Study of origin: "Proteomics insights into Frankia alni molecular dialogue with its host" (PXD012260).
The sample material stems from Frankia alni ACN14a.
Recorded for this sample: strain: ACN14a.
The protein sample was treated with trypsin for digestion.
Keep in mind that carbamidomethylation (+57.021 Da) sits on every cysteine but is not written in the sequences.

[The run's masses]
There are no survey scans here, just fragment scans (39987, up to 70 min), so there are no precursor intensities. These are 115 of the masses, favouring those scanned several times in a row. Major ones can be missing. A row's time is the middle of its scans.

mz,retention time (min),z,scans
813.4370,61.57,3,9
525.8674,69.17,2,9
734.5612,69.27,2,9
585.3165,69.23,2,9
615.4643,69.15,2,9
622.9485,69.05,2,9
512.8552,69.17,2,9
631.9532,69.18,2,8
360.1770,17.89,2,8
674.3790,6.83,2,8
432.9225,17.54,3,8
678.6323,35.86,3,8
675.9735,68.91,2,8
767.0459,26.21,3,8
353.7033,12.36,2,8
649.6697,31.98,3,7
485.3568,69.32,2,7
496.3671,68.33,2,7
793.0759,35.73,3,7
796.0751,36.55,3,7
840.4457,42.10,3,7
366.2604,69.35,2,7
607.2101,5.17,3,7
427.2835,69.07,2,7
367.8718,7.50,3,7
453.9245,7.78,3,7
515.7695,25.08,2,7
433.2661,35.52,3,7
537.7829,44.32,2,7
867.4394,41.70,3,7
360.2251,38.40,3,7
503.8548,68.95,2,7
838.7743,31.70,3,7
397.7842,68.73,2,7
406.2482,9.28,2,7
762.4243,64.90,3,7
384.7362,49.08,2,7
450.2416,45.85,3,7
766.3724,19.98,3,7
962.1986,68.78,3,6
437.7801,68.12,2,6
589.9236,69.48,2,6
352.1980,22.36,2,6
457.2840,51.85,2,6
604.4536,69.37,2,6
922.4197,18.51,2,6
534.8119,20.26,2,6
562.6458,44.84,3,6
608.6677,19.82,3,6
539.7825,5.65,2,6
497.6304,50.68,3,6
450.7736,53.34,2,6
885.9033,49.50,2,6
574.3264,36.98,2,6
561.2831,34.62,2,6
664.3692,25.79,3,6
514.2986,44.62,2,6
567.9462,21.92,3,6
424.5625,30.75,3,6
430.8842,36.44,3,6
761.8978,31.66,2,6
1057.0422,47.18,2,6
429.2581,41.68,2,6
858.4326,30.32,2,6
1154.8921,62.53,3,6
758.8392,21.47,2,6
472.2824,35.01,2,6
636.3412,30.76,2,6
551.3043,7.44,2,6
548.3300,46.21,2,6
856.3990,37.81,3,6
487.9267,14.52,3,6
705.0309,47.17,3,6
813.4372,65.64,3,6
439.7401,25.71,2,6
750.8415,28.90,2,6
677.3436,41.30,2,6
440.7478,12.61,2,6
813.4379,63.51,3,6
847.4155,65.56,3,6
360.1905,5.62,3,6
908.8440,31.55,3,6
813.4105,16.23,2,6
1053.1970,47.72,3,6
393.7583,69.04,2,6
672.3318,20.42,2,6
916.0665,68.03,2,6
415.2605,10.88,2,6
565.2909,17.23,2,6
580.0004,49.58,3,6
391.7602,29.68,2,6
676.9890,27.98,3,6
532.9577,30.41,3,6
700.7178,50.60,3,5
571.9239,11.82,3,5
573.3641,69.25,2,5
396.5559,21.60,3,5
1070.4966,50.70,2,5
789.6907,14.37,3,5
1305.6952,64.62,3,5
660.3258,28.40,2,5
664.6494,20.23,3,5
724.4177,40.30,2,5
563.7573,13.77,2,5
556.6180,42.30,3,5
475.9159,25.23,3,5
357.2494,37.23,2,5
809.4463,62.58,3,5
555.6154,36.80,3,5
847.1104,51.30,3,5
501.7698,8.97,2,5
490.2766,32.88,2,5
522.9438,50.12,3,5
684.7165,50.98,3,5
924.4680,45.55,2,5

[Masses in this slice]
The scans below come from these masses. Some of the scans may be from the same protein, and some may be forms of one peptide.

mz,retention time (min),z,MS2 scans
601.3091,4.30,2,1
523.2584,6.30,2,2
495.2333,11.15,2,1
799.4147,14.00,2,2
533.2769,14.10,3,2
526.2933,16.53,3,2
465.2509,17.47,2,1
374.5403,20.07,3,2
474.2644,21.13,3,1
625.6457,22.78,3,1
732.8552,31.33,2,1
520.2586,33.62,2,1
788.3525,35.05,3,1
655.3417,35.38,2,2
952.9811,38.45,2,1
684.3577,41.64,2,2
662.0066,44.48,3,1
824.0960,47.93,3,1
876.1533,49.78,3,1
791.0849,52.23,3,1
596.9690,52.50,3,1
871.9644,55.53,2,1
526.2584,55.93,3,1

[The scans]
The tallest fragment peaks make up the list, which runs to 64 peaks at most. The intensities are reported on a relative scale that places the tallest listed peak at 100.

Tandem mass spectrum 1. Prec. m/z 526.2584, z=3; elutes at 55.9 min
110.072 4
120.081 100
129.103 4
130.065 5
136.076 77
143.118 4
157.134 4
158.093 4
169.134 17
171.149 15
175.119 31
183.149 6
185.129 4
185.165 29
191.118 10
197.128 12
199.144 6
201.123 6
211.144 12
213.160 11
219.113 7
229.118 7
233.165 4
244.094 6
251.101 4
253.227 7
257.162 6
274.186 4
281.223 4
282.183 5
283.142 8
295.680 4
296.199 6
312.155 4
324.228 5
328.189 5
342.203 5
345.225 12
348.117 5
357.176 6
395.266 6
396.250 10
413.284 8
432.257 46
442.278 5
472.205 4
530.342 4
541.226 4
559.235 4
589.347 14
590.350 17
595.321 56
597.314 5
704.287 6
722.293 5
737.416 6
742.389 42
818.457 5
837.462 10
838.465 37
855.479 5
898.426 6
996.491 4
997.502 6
Assignment: QDIDSYLFYSAVR (confidence 0.99)
Fragment assignments:
120.081 imm(F)
136.076 imm(Y)
595.321 y5
432.257 y4
742.389 y6
175.119 y1
345.225 y3
837.462 y7-H2O
229.118 internal-DI
201.123 internal-DI-CO
704.287 b6-H2O
244.094 b2
357.176 b3
257.162 y2-NH3
722.293 b6
855.479 y7
274.186 y2
251.101 internal-SY
541.226 b5-H2O
559.235 b5
472.205 b4
158.093 y1-NH3

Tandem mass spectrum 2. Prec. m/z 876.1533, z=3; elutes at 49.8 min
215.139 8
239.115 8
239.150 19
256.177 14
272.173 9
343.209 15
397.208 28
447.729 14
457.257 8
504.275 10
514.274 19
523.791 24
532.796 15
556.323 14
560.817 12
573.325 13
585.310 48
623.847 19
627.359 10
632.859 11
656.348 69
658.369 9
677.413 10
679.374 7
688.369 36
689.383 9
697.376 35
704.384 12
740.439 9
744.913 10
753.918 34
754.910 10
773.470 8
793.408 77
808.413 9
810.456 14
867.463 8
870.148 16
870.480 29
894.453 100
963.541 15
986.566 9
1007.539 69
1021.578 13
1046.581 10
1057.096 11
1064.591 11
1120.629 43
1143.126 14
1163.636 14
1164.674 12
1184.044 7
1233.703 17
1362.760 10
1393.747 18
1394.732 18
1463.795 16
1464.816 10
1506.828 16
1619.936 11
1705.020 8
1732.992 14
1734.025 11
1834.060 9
Assignment: VRPAGPVGGTATVTELLLTHAAGNPAR (confidence 0.99)
Fragment assignments:
894.453 y9
793.408 y8
656.348 y7
1007.539 y10
585.310 y6
1120.629 y11
688.369 b15-H2O^2+
697.376 b15^2+
753.918 b16^2+
870.480 precursor-NH3^3+
397.208 y8^2+
523.791 b12-H2O^2+
514.274 y5
623.847 b14-H2O^2+
239.150 b2-NH3
1393.747 b15
1233.703 y12
1463.795 y14
1506.828 b16
870.148 precursor-H2O^3+
963.541 b11
343.209 y3
532.796 b12^2+
1732.992 b18
447.729 y9^2+
810.456 b17^2+
256.177 b2
573.325 b13-H2O^2+
1021.578 b21^2+
560.817 y11^2+
1619.936 b17
632.859 b14^2+
1057.096 b22^2+
1064.591 b12
504.275 y10^2+
1362.760 y13
677.413 b7
1046.581 b12-H2O
744.913 b16-H2O^2+
1834.060 b19
457.257 y4
239.115 internal-TH
215.139 internal-LT

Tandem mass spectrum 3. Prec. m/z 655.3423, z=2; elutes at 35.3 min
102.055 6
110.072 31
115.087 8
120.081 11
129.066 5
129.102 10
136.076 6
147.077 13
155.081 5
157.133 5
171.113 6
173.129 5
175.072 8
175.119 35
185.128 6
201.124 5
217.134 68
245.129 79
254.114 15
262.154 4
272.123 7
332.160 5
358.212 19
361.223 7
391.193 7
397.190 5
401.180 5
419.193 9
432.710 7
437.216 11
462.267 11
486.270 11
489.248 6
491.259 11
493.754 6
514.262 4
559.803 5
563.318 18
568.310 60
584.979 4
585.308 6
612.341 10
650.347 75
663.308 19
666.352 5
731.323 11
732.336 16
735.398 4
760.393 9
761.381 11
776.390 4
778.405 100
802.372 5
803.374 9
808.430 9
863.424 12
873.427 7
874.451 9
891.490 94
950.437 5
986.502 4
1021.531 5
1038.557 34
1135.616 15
Assignment: SSPFLQSTTSVR (confidence 0.99)
Fragment assignments:
778.405 y7
891.490 y8
245.129 internal-PF
650.347 y6
217.134 internal-PF-CO
568.310 y10^2+
175.119 y1
1038.557 y9
358.212 internal-PFL
563.318 y5
1135.616 y10
254.114 b3-H2O
147.077 a2
486.270 internal-PFLQ
761.381 y7-NH3
462.267 y4
120.081 imm(F)
419.193 b4
760.393 y7-H2O
175.072 b2
361.223 y3
272.123 b3
401.180 b4-H2O
332.160 internal-SPF
1021.531 y9-NH3
514.262 b5-H2O

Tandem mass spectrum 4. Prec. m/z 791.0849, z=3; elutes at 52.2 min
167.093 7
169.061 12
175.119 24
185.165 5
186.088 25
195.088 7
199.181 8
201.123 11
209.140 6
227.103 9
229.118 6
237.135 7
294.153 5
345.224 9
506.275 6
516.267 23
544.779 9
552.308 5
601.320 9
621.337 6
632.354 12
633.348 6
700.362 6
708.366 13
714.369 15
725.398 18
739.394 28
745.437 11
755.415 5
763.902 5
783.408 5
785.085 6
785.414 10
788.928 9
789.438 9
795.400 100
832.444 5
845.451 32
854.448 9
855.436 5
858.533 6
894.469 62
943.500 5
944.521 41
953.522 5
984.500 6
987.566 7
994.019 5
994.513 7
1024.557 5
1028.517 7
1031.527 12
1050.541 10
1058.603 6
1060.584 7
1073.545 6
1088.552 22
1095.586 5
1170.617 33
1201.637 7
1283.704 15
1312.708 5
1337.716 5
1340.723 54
Assignment: LLAERFDVPELGHVSSFEAVR (confidence 0.99)
Fragment assignments:
795.400 y7
894.469 y8
1340.723 b12
944.521 b8
1170.617 b10
845.451 b7
739.394 b13^2+
175.119 y1
516.267 y9^2+
1088.552 y10
714.369 y13^2+
1283.704 b11
708.366 y6
1031.527 y9
785.414 precursor-NH3^3+
544.779 y10^2+
601.320 y11^2+
345.224 y3
788.928 b14^2+
227.103 internal-PE
199.181 a2
1201.637 y11
167.093 internal-GH-CO
195.088 internal-GH
237.135 internal-HV
1028.517 y18-H2O^2+
621.337 y5
785.085 precursor-H2O^3+
209.140 internal-HV-CO
633.348 b11-H2O^2+
763.902 y14^2+
832.444 b15^2+
1024.557 b9-NH3

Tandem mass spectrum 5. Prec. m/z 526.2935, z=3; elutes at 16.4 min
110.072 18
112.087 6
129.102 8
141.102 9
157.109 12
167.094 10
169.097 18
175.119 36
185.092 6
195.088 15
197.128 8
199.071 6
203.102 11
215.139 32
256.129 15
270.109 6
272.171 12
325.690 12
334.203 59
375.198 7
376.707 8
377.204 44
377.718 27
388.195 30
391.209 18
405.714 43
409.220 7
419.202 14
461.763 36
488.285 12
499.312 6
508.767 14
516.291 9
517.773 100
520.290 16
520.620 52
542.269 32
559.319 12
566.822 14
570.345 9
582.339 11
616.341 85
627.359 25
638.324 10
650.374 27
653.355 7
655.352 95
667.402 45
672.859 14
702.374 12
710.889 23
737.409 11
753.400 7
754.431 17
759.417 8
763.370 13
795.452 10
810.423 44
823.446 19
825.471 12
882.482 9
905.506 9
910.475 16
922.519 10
Assignment: RQEAGLPASPAARPR (confidence 0.99)
Fragment assignments:
655.352 b6
334.203 y6^2+
520.620 precursor-NH3^3+
667.402 y6
461.763 y9^2+
175.119 y1
542.269 b5
650.374 y6-NH3
377.718 y7^2+
627.359 a6
710.889 y14^2+
823.446 b8
169.097 internal-PA
754.431 y7
910.475 b9
520.290 precursor-H2O^3+
256.129 internal-PAS
157.109 y1-H2O
272.171 y2
702.374 y14-NH3^2+
325.690 y6-NH3^2+
825.471 y8
737.409 y7-NH3
582.339 y12^2+
638.324 b6-NH3
922.519 y9
795.452 a8
141.102 internal-PA-CO
905.506 y9-NH3
570.345 y5
882.482 a9
376.707 b7^2+
653.355 b13^2+
112.087 imm(R-NH3)
499.312 y4
185.092 internal-SP
Probably mixed in: EIGHGALAER/2 at m/z 526.78, with y3 375.198, y4 488.285, y5 559.319, y6 616.341, y7 753.400, y8 810.423

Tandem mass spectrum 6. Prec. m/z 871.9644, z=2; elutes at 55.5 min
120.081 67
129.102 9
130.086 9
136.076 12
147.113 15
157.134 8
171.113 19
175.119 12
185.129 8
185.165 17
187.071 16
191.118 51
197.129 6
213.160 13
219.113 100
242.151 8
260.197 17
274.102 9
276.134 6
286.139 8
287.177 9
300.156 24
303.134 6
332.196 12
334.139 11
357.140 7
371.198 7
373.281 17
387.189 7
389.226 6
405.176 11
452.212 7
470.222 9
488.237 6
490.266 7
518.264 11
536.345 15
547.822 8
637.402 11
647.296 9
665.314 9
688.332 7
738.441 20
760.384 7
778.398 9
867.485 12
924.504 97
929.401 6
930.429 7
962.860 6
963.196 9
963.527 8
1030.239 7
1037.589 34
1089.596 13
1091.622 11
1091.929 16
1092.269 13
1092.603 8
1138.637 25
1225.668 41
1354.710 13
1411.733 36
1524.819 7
Assignment: FALGESTIGETTYLLK (confidence 0.99)
Fragment assignments:
219.113 b2
924.504 y8
120.081 imm(F)
191.118 a2
1225.668 y11
1411.733 y13
1037.589 y9
1138.637 y10
300.156 internal-LGE
738.441 y6
171.113 internal-LG
260.197 y2
373.281 y3
187.071 internal-GE
147.113 y1
536.345 y4
1354.710 y12
867.485 y7
332.196 b3
136.076 imm(Y)
518.264 b5
129.102 y1-H2O
130.086 y1-NH3
274.102 internal-GES
185.129 internal-AL
242.151 internal-ALG
157.134 internal-AL-CO
490.266 a5
387.189 internal-LGES
688.332 b7-H2O
1524.819 y14

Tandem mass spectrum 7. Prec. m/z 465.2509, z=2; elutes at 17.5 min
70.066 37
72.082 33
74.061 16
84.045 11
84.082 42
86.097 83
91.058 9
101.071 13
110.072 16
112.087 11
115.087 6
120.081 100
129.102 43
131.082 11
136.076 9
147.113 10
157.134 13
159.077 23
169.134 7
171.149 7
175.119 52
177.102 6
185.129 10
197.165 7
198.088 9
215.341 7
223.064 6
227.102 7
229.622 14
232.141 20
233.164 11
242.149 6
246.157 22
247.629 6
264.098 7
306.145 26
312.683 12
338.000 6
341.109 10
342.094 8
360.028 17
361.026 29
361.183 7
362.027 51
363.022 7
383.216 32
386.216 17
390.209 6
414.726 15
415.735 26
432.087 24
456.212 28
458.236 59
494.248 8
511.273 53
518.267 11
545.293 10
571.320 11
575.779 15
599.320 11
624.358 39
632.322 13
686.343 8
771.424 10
Assignment: TGFLQHAR (confidence 0.99)
Fragment assignments:
120.081 imm(F)
86.097 imm(L/I)
511.273 y4
175.119 y1
624.358 y5
383.216 y3
306.145 b3
159.077 b2
246.157 y2
386.216 y6^2+
110.072 imm(H)
74.061 a1
414.726 y7^2+
101.071 imm(Q)
312.683 y5^2+
131.082 a2
112.087 imm(R-NH3)
84.045 imm(Q-NH3)
771.424 y6
494.248 y4-NH3
242.149 internal-LQ
247.629 y4-NH3^2+

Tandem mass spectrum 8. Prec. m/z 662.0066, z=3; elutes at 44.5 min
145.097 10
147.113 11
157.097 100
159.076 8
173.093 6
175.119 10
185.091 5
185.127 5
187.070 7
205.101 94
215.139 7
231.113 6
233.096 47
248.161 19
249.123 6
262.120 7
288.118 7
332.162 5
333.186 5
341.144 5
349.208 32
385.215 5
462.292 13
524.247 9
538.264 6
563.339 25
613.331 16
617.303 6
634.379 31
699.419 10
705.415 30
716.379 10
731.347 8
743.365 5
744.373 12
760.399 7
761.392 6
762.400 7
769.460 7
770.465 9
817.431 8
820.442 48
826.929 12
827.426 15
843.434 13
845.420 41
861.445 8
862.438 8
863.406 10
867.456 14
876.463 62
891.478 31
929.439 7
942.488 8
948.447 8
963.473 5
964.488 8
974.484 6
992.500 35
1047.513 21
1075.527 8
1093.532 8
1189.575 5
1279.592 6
Assignment: TMVERVEFTADAATLTTK (confidence 0.99)
Fragment assignments:
205.101 a2
876.463 y16^2+
820.442 y8
233.096 b2
845.420 b7
349.208 y3
891.478 y9
634.379 y6
705.415 y7
563.339 y5
248.161 y2
827.426 y15^2+ isotope
867.456 y16-H2O^2+
462.292 y4
826.929 y15^2+
147.113 y1
716.379 b6
145.097 internal-TA-CO
1075.527 b9-H2O
1093.532 b9
159.076 internal-AD-CO
762.400 y14^2+
215.139 internal-TL
288.118 internal-TAD
187.070 internal-AD
173.093 internal-TA
231.113 internal-FT-H2O
974.484 b8-H2O
249.123 internal-FT
538.264 b9-H2O^2+
1279.592 b11
617.303 b5
332.162 b3

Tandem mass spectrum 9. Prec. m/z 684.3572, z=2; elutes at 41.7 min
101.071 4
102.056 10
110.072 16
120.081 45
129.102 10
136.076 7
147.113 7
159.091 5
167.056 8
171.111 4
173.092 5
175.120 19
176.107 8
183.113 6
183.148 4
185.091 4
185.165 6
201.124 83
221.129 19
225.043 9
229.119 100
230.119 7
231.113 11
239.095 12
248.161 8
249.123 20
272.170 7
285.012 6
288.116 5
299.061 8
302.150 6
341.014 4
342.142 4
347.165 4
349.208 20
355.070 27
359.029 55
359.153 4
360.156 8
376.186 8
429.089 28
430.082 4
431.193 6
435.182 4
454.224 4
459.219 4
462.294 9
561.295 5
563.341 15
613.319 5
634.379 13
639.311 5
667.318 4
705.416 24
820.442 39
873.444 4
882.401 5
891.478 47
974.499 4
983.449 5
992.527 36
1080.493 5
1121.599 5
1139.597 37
Compared with scan 8, the neutral mass is about 616.30 Da lighter. The peaks in common include that scan's y2, y3, y4, y5, y6, y7, y8 and y9. Moved by the same mass: that scan's b7 to 229.119 (b2 here).
Assignment: VEFTADAATLTTK (confidence 0.99)
Fragment assignments:
229.119 b2
201.124 a2
891.478 y9
120.081 imm(F)
820.442 y8
1139.597 y11
992.527 y10
705.416 y7
349.208 y3
249.123 internal-FT
221.129 internal-FT-CO
563.341 y5
634.379 y6
231.113 internal-FT-H2O
129.102 y1-H2O
102.056 imm(E)
462.294 y4
376.186 b3
248.161 y2
147.113 y1
561.295 y11-H2O^2+
173.092 internal-TA

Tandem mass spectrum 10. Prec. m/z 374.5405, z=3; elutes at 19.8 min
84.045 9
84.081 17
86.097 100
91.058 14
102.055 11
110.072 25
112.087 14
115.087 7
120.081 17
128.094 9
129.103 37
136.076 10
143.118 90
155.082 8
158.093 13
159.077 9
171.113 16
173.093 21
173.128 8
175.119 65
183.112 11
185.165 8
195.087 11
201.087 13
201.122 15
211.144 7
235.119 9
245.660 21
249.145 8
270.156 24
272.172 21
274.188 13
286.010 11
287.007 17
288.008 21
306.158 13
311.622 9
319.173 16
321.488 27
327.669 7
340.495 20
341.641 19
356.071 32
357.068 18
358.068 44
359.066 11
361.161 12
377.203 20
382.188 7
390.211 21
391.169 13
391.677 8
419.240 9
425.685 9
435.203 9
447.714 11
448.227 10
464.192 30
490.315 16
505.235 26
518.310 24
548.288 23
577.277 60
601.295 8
Assignment: VRYVVDASGR (confidence 0.99)
Fragment assignments:
175.119 y1
505.235 y5
518.310 b4
390.211 y4
120.081 b2-NH3^2+
319.173 y3
490.315 a4
201.122 b3-H2O^2+
112.087 imm(R-NH3)
158.093 y1-NH3
136.076 imm(Y)
419.240 b3

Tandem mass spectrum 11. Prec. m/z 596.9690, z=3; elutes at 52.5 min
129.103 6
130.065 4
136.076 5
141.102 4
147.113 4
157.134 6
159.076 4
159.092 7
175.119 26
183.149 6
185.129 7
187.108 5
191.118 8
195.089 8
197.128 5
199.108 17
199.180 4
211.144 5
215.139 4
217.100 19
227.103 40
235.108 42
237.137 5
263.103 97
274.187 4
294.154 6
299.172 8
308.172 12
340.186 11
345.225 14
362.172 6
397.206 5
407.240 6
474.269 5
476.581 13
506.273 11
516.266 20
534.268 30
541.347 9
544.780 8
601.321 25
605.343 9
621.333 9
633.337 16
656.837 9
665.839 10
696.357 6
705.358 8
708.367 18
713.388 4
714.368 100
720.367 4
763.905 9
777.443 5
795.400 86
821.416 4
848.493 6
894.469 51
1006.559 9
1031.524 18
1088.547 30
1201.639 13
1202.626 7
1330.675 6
Against scan 4, this peptide measures about 582.35 Da lighter. Shared peaks include scan 4's y9, y9^2+, y10, y10^2+, y11, y11^2+, y13^2+ and y14^2+. Moved by the same mass: scan 4's b7 to 263.103 (b2 here), b8 to 362.172 (b3 here).
Assignment: FDVPELGHVSSFEAVR (confidence 0.99)
Fragment assignments:
714.368 y13^2+
263.103 b2
795.400 y7
894.469 y8
235.108 a2
227.103 internal-PE
1088.547 y10
534.268 internal-PELGH
175.119 y1
601.321 y11^2+
516.266 y9^2+
708.367 y6
1031.524 y9
199.108 internal-PE-CO
633.337 internal-PELGHV
345.225 y3
1201.639 y11
476.581 y13^3+
308.172 internal-LGH
340.186 internal-PEL
665.839 y12^2+
763.905 y14^2+
656.837 y12-H2O^2+
621.333 y5
544.780 y10^2+
705.358 y13-H2O^2+
195.089 internal-GH
1330.675 y12
294.154 internal-GHV
407.240 internal-LGHV
362.172 b3
474.269 y4
237.137 internal-HV
197.128 internal-VP
187.108 internal-VS
397.206 internal-PELG
274.187 y2
821.416 y15^2+

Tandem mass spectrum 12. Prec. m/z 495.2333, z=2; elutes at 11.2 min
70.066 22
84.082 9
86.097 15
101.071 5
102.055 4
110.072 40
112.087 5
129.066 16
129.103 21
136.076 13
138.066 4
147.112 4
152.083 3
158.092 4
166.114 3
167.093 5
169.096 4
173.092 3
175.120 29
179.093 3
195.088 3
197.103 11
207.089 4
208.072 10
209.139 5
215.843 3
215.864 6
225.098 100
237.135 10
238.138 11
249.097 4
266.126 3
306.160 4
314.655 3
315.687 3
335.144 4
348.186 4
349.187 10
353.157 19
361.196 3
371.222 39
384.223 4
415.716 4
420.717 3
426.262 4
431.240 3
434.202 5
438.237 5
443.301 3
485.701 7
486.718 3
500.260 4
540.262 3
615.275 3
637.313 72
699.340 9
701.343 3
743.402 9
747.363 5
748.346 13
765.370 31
Assignment: SHQPAYMR (confidence 0.99)
Fragment assignments:
225.098 b2
637.313 y5
110.072 imm(H)
765.370 y6
175.120 y1
70.066 imm(P)
353.157 b3
748.346 y6-NH3
136.076 imm(Y)
197.103 a2
101.071 imm(Q)
112.087 imm(R-NH3)
158.092 y1-NH3
306.160 y2
335.144 b3-H2O
169.096 internal-PA
207.089 b2-H2O
266.126 internal-HQ
486.718 precursor-NH3^2+
540.262 y4

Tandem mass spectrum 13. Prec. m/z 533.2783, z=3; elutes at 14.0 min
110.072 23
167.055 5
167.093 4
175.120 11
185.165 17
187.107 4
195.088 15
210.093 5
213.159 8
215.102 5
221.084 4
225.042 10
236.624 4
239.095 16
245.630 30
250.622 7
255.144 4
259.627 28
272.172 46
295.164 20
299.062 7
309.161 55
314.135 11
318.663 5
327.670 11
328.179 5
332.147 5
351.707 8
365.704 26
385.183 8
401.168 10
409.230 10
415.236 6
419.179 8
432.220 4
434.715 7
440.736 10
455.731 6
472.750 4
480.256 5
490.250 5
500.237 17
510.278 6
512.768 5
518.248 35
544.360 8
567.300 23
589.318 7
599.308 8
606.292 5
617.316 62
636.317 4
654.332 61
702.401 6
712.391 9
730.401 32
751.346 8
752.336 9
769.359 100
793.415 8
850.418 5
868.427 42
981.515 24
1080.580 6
Assignment: HGHSVVLVDSGTHPR (confidence 0.99)
Fragment assignments:
769.359 y7
617.316 b6
654.332 y6
309.161 b6^2+
272.172 y2
868.427 y8
518.248 b5
730.401 b7
259.627 b5^2+
365.704 b7^2+
981.515 y9
110.072 imm(H)
567.300 y5
500.237 b5-H2O
185.165 internal-VL-CO
195.088 b2
327.670 y6^2+
314.135 b3-H2O
175.120 y1
401.168 b4-H2O
409.230 y3
712.391 b7-H2O
752.336 y7-NH3
419.179 b4
599.308 b6-H2O
751.346 y7-H2O
385.183 y7^2+
213.159 internal-VL
250.622 b5-H2O^2+
589.318 a6
434.715 y8^2+
702.401 a7
1080.580 y10
415.236 b8^2+
510.278 y4
850.418 y8-H2O
490.250 a5
332.147 b3
210.093 b4^2+
215.102 internal-VD
318.663 y6-H2O^2+
167.093 a2
255.144 y2-NH3
636.317 y6-H2O
187.107 internal-SV
472.750 b9^2+

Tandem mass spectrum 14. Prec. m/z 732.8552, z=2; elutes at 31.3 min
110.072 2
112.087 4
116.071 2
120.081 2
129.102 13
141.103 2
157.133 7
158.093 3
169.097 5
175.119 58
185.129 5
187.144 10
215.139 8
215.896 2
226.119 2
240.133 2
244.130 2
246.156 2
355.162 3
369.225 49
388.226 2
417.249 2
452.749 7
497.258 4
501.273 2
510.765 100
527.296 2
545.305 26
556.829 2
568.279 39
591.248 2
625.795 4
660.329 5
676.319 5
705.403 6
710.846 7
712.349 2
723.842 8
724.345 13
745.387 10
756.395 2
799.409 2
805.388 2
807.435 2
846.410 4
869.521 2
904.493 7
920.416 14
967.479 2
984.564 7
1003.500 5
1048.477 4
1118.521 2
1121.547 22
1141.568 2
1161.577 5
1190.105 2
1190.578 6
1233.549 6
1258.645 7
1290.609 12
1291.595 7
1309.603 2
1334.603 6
Assignment: ITDDGFRDQLER (confidence 0.99)
Fragment assignments:
510.765 y8^2+
175.119 y1
568.279 y9^2+
545.305 y4
920.416 b8
724.345 precursor-NH3^2+
1290.609 b11
187.144 a2
723.842 precursor-H2O^2+
215.139 b2
1334.603 y11-NH3
1233.549 y10-NH3
676.319 y11^2+
660.329 y5
1003.500 y8-NH3
625.795 y10^2+
1048.477 b9
112.087 imm(R-NH3)
158.093 y1-NH3
799.409 y6-NH3
527.296 y4-H2O
417.249 y3
1118.521 y9-NH3
805.388 b7
120.081 imm(F)

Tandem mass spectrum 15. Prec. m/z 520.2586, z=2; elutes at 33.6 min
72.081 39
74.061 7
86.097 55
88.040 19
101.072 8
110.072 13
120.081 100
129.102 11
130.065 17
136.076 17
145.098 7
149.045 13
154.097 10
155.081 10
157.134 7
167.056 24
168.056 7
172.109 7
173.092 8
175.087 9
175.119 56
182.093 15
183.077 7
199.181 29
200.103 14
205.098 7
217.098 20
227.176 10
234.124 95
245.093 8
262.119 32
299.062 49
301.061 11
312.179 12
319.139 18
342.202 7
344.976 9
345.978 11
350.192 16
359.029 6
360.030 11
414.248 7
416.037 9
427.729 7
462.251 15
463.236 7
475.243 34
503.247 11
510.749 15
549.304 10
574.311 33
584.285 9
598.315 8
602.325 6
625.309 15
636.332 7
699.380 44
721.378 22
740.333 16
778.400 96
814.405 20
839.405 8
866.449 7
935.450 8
Assignment: NFGFVYHR (confidence 0.99)
Fragment assignments:
120.081 imm(F)
778.400 y6
234.124 a2
175.119 y1
72.081 imm(V)
475.243 y3
574.311 y4
262.119 b2
721.378 y5
319.139 b3
136.076 imm(Y)
110.072 imm(H)
312.179 y2
245.093 b2-NH3
205.098 internal-FG
463.236 y7^2+
Probably mixed in: LLDPVEQAR/2 at m/z 520.79, with b2 227.176, b3 342.202, y5 602.325, y6 699.380, y7 814.405

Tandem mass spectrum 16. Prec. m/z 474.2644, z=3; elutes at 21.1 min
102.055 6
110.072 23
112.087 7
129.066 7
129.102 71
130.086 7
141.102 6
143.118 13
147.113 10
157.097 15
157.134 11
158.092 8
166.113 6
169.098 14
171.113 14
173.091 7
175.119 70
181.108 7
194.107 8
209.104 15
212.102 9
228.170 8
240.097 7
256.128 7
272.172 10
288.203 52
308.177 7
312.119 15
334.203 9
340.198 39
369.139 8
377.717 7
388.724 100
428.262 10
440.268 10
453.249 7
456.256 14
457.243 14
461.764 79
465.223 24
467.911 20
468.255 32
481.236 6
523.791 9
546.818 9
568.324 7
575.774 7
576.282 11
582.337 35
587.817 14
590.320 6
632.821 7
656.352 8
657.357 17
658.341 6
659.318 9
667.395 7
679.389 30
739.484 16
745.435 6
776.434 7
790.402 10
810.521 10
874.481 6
Compared with scan 5, this peptide measures about 156.09 Da lighter. Shared peaks include that scan's y1, y2, y6, y6^2+, y7^2+, y9^2+ and y12^2+.
Assignment: QEAGLPASPAARPR (confidence 0.90)
Fragment assignments:
461.764 y9^2+
175.119 y1
582.337 y12^2+
468.255 precursor-H2O^3+
312.119 b3-NH3
272.172 y2
334.203 y6^2+
546.818 y11^2+
369.139 b4-NH3
158.092 y1-NH3
667.395 y6
112.087 imm(R-NH3)
256.128 internal-PAS
240.097 b2-H2O
453.249 y9-NH3^2+
377.717 y7^2+
481.236 b5-H2O
102.055 imm(E)

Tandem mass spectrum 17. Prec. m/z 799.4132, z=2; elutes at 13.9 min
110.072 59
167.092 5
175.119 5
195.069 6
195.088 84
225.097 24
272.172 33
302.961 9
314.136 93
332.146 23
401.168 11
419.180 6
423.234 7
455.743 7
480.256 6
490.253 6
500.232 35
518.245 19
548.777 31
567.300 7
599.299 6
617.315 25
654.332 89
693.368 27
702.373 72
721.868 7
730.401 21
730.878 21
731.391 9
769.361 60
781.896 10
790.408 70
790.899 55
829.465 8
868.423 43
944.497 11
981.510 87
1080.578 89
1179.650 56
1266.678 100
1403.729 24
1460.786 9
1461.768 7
The same neutral mass as scan 13, at another charge and at about the same time. Recurring here: that scan's y1, y2, y5, y6, y7, y8, y9 and y10.
Assignment: HGHSVVLVDSGTHPR (confidence 0.99)
Fragment assignments:
1266.678 y12
314.136 b3-H2O
1080.578 y10
654.332 y6
981.510 y9
195.088 b2
702.373 y13^2+
790.408 precursor-H2O^2+
769.361 y7
110.072 imm(H)
1179.650 y11
790.899 precursor-NH3^2+
868.423 y8
500.232 b5-H2O
272.172 y2
693.368 y13-H2O^2+
617.315 b6
225.097 internal-HS
1403.729 y13
332.146 b3
730.878 y14^2+
730.401 b7
518.245 b5
401.168 b4-H2O
944.497 b9
829.465 b8
567.300 y5
423.234 internal-HSVV
490.253 a5
419.180 b4
599.299 b6-H2O
175.119 y1
167.092 a2

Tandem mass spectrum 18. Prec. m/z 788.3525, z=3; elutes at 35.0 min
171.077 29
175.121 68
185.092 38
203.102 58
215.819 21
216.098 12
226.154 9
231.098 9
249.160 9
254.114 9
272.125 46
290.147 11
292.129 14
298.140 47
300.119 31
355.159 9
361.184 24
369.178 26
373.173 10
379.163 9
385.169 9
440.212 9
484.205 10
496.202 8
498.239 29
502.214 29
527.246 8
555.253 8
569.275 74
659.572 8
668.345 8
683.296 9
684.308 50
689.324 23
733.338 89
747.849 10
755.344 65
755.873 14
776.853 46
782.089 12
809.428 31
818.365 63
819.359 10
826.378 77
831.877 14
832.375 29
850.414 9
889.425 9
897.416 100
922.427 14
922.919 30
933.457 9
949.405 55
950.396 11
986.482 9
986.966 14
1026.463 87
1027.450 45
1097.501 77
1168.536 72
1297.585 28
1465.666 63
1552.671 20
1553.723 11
Assignment: TTSTEYQSPAEAAEAAADAHADR (confidence 0.99)
Fragment assignments:
897.416 y9
733.338 y15^2+
1026.463 y10
1097.501 y11
826.378 y8
569.275 y5
1168.536 y12
175.121 y1
755.344 y7
1465.666 y15
203.102 b2
684.308 y6
298.140 internal-PAE
272.125 b3-H2O
776.853 y16^2+
185.092 b2-H2O
498.239 y4
502.214 b5-H2O
832.375 y17-NH3^2+
1297.585 y13
369.178 internal-PAEA
361.184 y3
831.877 y17-H2O^2+
292.129 internal-YQ
922.427 y18^2+
216.098 internal-QS
290.147 y2
373.173 b4-H2O
440.212 y9-H2O^2+
379.163 internal-YQS
231.098 internal-TE
683.296 b6

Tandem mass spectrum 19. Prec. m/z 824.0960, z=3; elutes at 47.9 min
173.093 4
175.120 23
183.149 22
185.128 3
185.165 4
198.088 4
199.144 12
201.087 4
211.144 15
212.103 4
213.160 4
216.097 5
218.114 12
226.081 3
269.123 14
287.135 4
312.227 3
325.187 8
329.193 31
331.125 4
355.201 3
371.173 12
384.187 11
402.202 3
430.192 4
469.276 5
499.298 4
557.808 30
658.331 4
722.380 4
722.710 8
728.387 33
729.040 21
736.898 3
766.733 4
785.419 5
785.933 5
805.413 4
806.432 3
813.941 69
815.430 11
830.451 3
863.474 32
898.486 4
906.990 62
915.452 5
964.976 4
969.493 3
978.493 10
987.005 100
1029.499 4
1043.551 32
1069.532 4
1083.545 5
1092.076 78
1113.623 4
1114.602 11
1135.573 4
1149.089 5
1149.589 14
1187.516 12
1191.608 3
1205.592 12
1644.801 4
Assignment: ATNPLCSVGLNLDAGRFPKEPGR as its M+1 isotope (confidence 0.99)
Fragment assignments:
987.005 y18^2+
1092.076 y20^2+
813.941 y15^2+
906.990 y17^2+
728.387 y20^3+
1043.551 y19^2+
863.474 y16^2+
329.193 y3
557.808 y10^2+
175.120 y1
183.149 internal-PL-CO
211.144 internal-PL
269.123 b3-H2O
1149.589 y21^2+ isotope
371.173 internal-PLC
384.187 b4
1114.602 y10
978.493 y18-NH3^2+
325.187 internal-NPL
216.097 internal-TN
1083.545 y20-NH3^2+
785.419 y14^2+
1149.089 y21^2+
287.135 b3
173.093 b2
198.088 internal-TN-H2O
898.486 y17-NH3^2+
212.103 internal-NP
355.201 internal-PKE
830.451 y7

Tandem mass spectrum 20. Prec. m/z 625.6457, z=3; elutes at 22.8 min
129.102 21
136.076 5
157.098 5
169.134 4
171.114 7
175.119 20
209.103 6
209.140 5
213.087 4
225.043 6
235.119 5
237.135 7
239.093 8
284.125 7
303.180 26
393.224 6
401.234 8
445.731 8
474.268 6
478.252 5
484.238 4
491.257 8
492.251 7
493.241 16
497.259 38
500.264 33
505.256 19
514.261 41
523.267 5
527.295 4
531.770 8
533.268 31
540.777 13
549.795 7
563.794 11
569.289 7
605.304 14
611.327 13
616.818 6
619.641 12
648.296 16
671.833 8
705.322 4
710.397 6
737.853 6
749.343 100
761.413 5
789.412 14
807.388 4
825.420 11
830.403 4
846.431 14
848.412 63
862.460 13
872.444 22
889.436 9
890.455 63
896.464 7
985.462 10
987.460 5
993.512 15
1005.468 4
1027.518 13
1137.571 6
Assignment: LMRPGAYTHVTDTEQR (confidence 0.99)
Fragment assignments:
749.343 y6
848.412 y7
890.455 b8
514.261 b9^2+
533.268 y4
303.180 y2
872.444 b8-H2O
175.119 y1
505.256 b9-H2O^2+
493.241 y8^2+
648.296 y5
789.412 b7
862.460 a8
1027.518 b9
619.641 precursor-H2O^3+
563.794 b10^2+
985.462 y8
445.731 b8^2+
671.833 b12^2+
401.234 b3
237.135 internal-HV
737.853 y13^2+
136.076 imm(Y)
761.413 a7
209.140 internal-HV-CO
807.388 y14-NH3^2+
484.238 y8-H2O^2+
830.403 y7-H2O
Probably mixed in: IGSPADVHAVER/2 at m/z 625.83, with b2 171.114, y4 474.268, y5 611.327, y6 710.397, y7 825.420, y8 896.464, y9 993.512, y11 1137.571

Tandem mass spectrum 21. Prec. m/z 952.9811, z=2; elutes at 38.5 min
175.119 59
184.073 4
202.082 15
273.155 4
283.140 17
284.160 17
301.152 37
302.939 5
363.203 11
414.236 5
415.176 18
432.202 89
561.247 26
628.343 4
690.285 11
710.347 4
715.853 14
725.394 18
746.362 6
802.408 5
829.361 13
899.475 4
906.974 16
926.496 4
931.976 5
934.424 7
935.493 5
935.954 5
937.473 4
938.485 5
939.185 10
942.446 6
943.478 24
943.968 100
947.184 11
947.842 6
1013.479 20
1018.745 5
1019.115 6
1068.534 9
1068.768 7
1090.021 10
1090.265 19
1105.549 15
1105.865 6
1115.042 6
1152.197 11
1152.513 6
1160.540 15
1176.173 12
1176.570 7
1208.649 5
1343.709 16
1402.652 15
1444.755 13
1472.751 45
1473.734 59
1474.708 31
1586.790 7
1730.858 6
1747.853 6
Assignment: NSVLANQFALREEPCR as its M+1 isotope (confidence 0.99)
Fragment assignments:
943.968 precursor-NH3^2+
432.202 y3
175.119 y1
1472.751 b13
301.152 b3
561.247 y4
943.478 precursor-H2O^2+
1013.479 y8-NH3
415.176 y3-NH3
283.140 b3-H2O
1343.709 b12
202.082 b2
1402.652 y11-NH3
1160.540 y9-NH3
829.361 y6-NH3
1444.755 a13
690.285 y5
1586.790 y13-NH3
942.446 y7-NH3
802.408 y13^2+
414.236 b4
710.347 y11^2+
184.073 b2-H2O
273.155 a3

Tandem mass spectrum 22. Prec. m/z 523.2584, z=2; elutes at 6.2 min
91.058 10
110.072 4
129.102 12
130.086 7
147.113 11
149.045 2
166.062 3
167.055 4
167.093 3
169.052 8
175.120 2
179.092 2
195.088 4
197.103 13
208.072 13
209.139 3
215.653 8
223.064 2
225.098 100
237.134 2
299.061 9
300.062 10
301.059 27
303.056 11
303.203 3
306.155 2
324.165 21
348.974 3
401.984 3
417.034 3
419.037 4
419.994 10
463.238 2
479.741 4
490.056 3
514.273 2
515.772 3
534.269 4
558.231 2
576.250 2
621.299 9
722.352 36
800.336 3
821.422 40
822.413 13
Assignment: SHVTSACGVK (confidence 0.99)
Fragment assignments:
225.098 b2
821.422 y8
722.352 y7
324.165 b3
197.103 a2
129.102 y1-H2O
147.113 y1
621.299 y6
130.086 y1-NH3
479.741 y9^2+
534.269 y5
110.072 imm(H)
209.139 internal-HV-CO
303.203 y3
800.336 b8
306.155 b3-H2O
463.238 y4
237.134 internal-HV

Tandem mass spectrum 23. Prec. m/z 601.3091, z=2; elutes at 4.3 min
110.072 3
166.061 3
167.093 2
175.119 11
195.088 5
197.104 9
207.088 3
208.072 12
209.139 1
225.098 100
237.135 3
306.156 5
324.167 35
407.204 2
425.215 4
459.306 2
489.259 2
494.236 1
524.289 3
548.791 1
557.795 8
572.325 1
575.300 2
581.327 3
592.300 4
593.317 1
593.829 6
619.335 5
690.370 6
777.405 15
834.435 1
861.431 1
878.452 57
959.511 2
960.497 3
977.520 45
Compared with scan 22, the neutral mass is about 156.10 Da heavier. The peaks in common include that scan's b2 and b3. Moved by the same mass: scan 22's y3 to 459.306 (y4 here), y4 to 619.335 (y5 here), y5 to 690.370 (y6 here), y6 to 777.405 (y7 here), y7 to 878.452 (y8 here).
Assignment: SHVTSACGVKR (confidence 0.99)
Fragment assignments:
225.098 b2
878.452 y8
977.520 y9
324.167 b3
777.405 y7
175.119 y1
197.104 a2
557.795 y10^2+
690.370 y6
306.156 b3-H2O
619.335 y5
425.215 b4
592.300 precursor-H2O^2+
237.135 internal-HV
110.072 imm(H)
960.497 y9-NH3
207.088 b2-H2O
459.306 y4
407.204 b4-H2O
959.511 y9-H2O
489.259 y9^2+
209.139 internal-HV-CO
861.431 y8-NH3
494.236 b5-H2O
548.791 y10-H2O^2+

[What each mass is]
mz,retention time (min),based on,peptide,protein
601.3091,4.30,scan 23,SHVTSACGVKR,Halogenase (Q0RS73)
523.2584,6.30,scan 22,SHVTSACGVK,Halogenase (Q0RS73)
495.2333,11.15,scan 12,SHQPAYMR,Uncharacterized protein (Q0RFZ1)
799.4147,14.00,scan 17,HGHSVVLVDSGTHPR,Halogenase (Q0RS73)
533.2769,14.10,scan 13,HGHSVVLVDSGTHPR,Halogenase (Q0RS73)
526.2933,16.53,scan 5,RQEAGLPASPAARPR,carbonic anhydrase (Q0RRD7)
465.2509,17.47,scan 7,TGFLQHAR,Uncharacterized protein (Q0RFZ1)
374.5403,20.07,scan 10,VRYVVDASGR,Halogenase (Q0RS73)
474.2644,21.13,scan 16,QEAGLPASPAARPR,carbonic anhydrase (Q0RRD7)
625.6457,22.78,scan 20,LMRPGAYTHVTDTEQR,Uncharacterized protein (Q0RFZ1)
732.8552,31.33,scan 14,ITDDGFRDQLER,carbonic anhydrase (Q0RRD7)
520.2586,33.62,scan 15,NFGFVYHR,Halogenase (Q0RS73)
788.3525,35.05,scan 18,TTSTEYQSPAEAAEAAADAHADR,carbonic anhydrase (Q0RRD7)
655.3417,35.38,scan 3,SSPFLQSTTSVR,carbonic anhydrase (Q0RRD7)
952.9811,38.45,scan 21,NSVLANQFALREEPCR as its M+1 isotope,Halogenase (Q0RS73)
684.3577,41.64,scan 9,VEFTADAATLTTK,Halogenase (Q0RS73)
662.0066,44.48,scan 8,TMVERVEFTADAATLTTK,Halogenase (Q0RS73)
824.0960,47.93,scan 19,ATNPLCSVGLNLDAGRFPKEPGR as its M+1 isotope,Halogenase (Q0RS73)
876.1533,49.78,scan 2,VRPAGPVGGTATVTELLLTHAAGNPAR,carbonic anhydrase (Q0RRD7)
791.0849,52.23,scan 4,LLAERFDVPELGHVSSFEAVR,Halogenase (Q0RS73)
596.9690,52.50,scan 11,FDVPELGHVSSFEAVR,Halogenase (Q0RS73)
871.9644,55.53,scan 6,FALGESTIGETTYLLK,Halogenase (Q0RS73)
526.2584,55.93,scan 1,QDIDSYLFYSAVR,Halogenase (Q0RS73)

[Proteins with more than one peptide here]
- Scans 1, 4, 6, 8, 9, 10, 11, 13, 15, 17, 19, 21, 22 and 23: 13 peptides of Halogenase (FRAAL0926, Q0RS73). These scans cover residues 27-97, 126-138, 147-164, 171-196 and 252-274 of its 549 residues.
- Scans 2, 3, 5, 14, 16 and 18: 6 peptides of carbonic anhydrase (FRAAL1222, Q0RRD7). These scans cover residues 2-66, 135-146 and 175-186 of its 202 residues.
- Scans 7, 12 and 20: 3 peptides of Uncharacterized protein (FRAAL4957, Q0RFZ1). These scans cover residues 48-55, 176-183 and 468-483 of its 534 residues.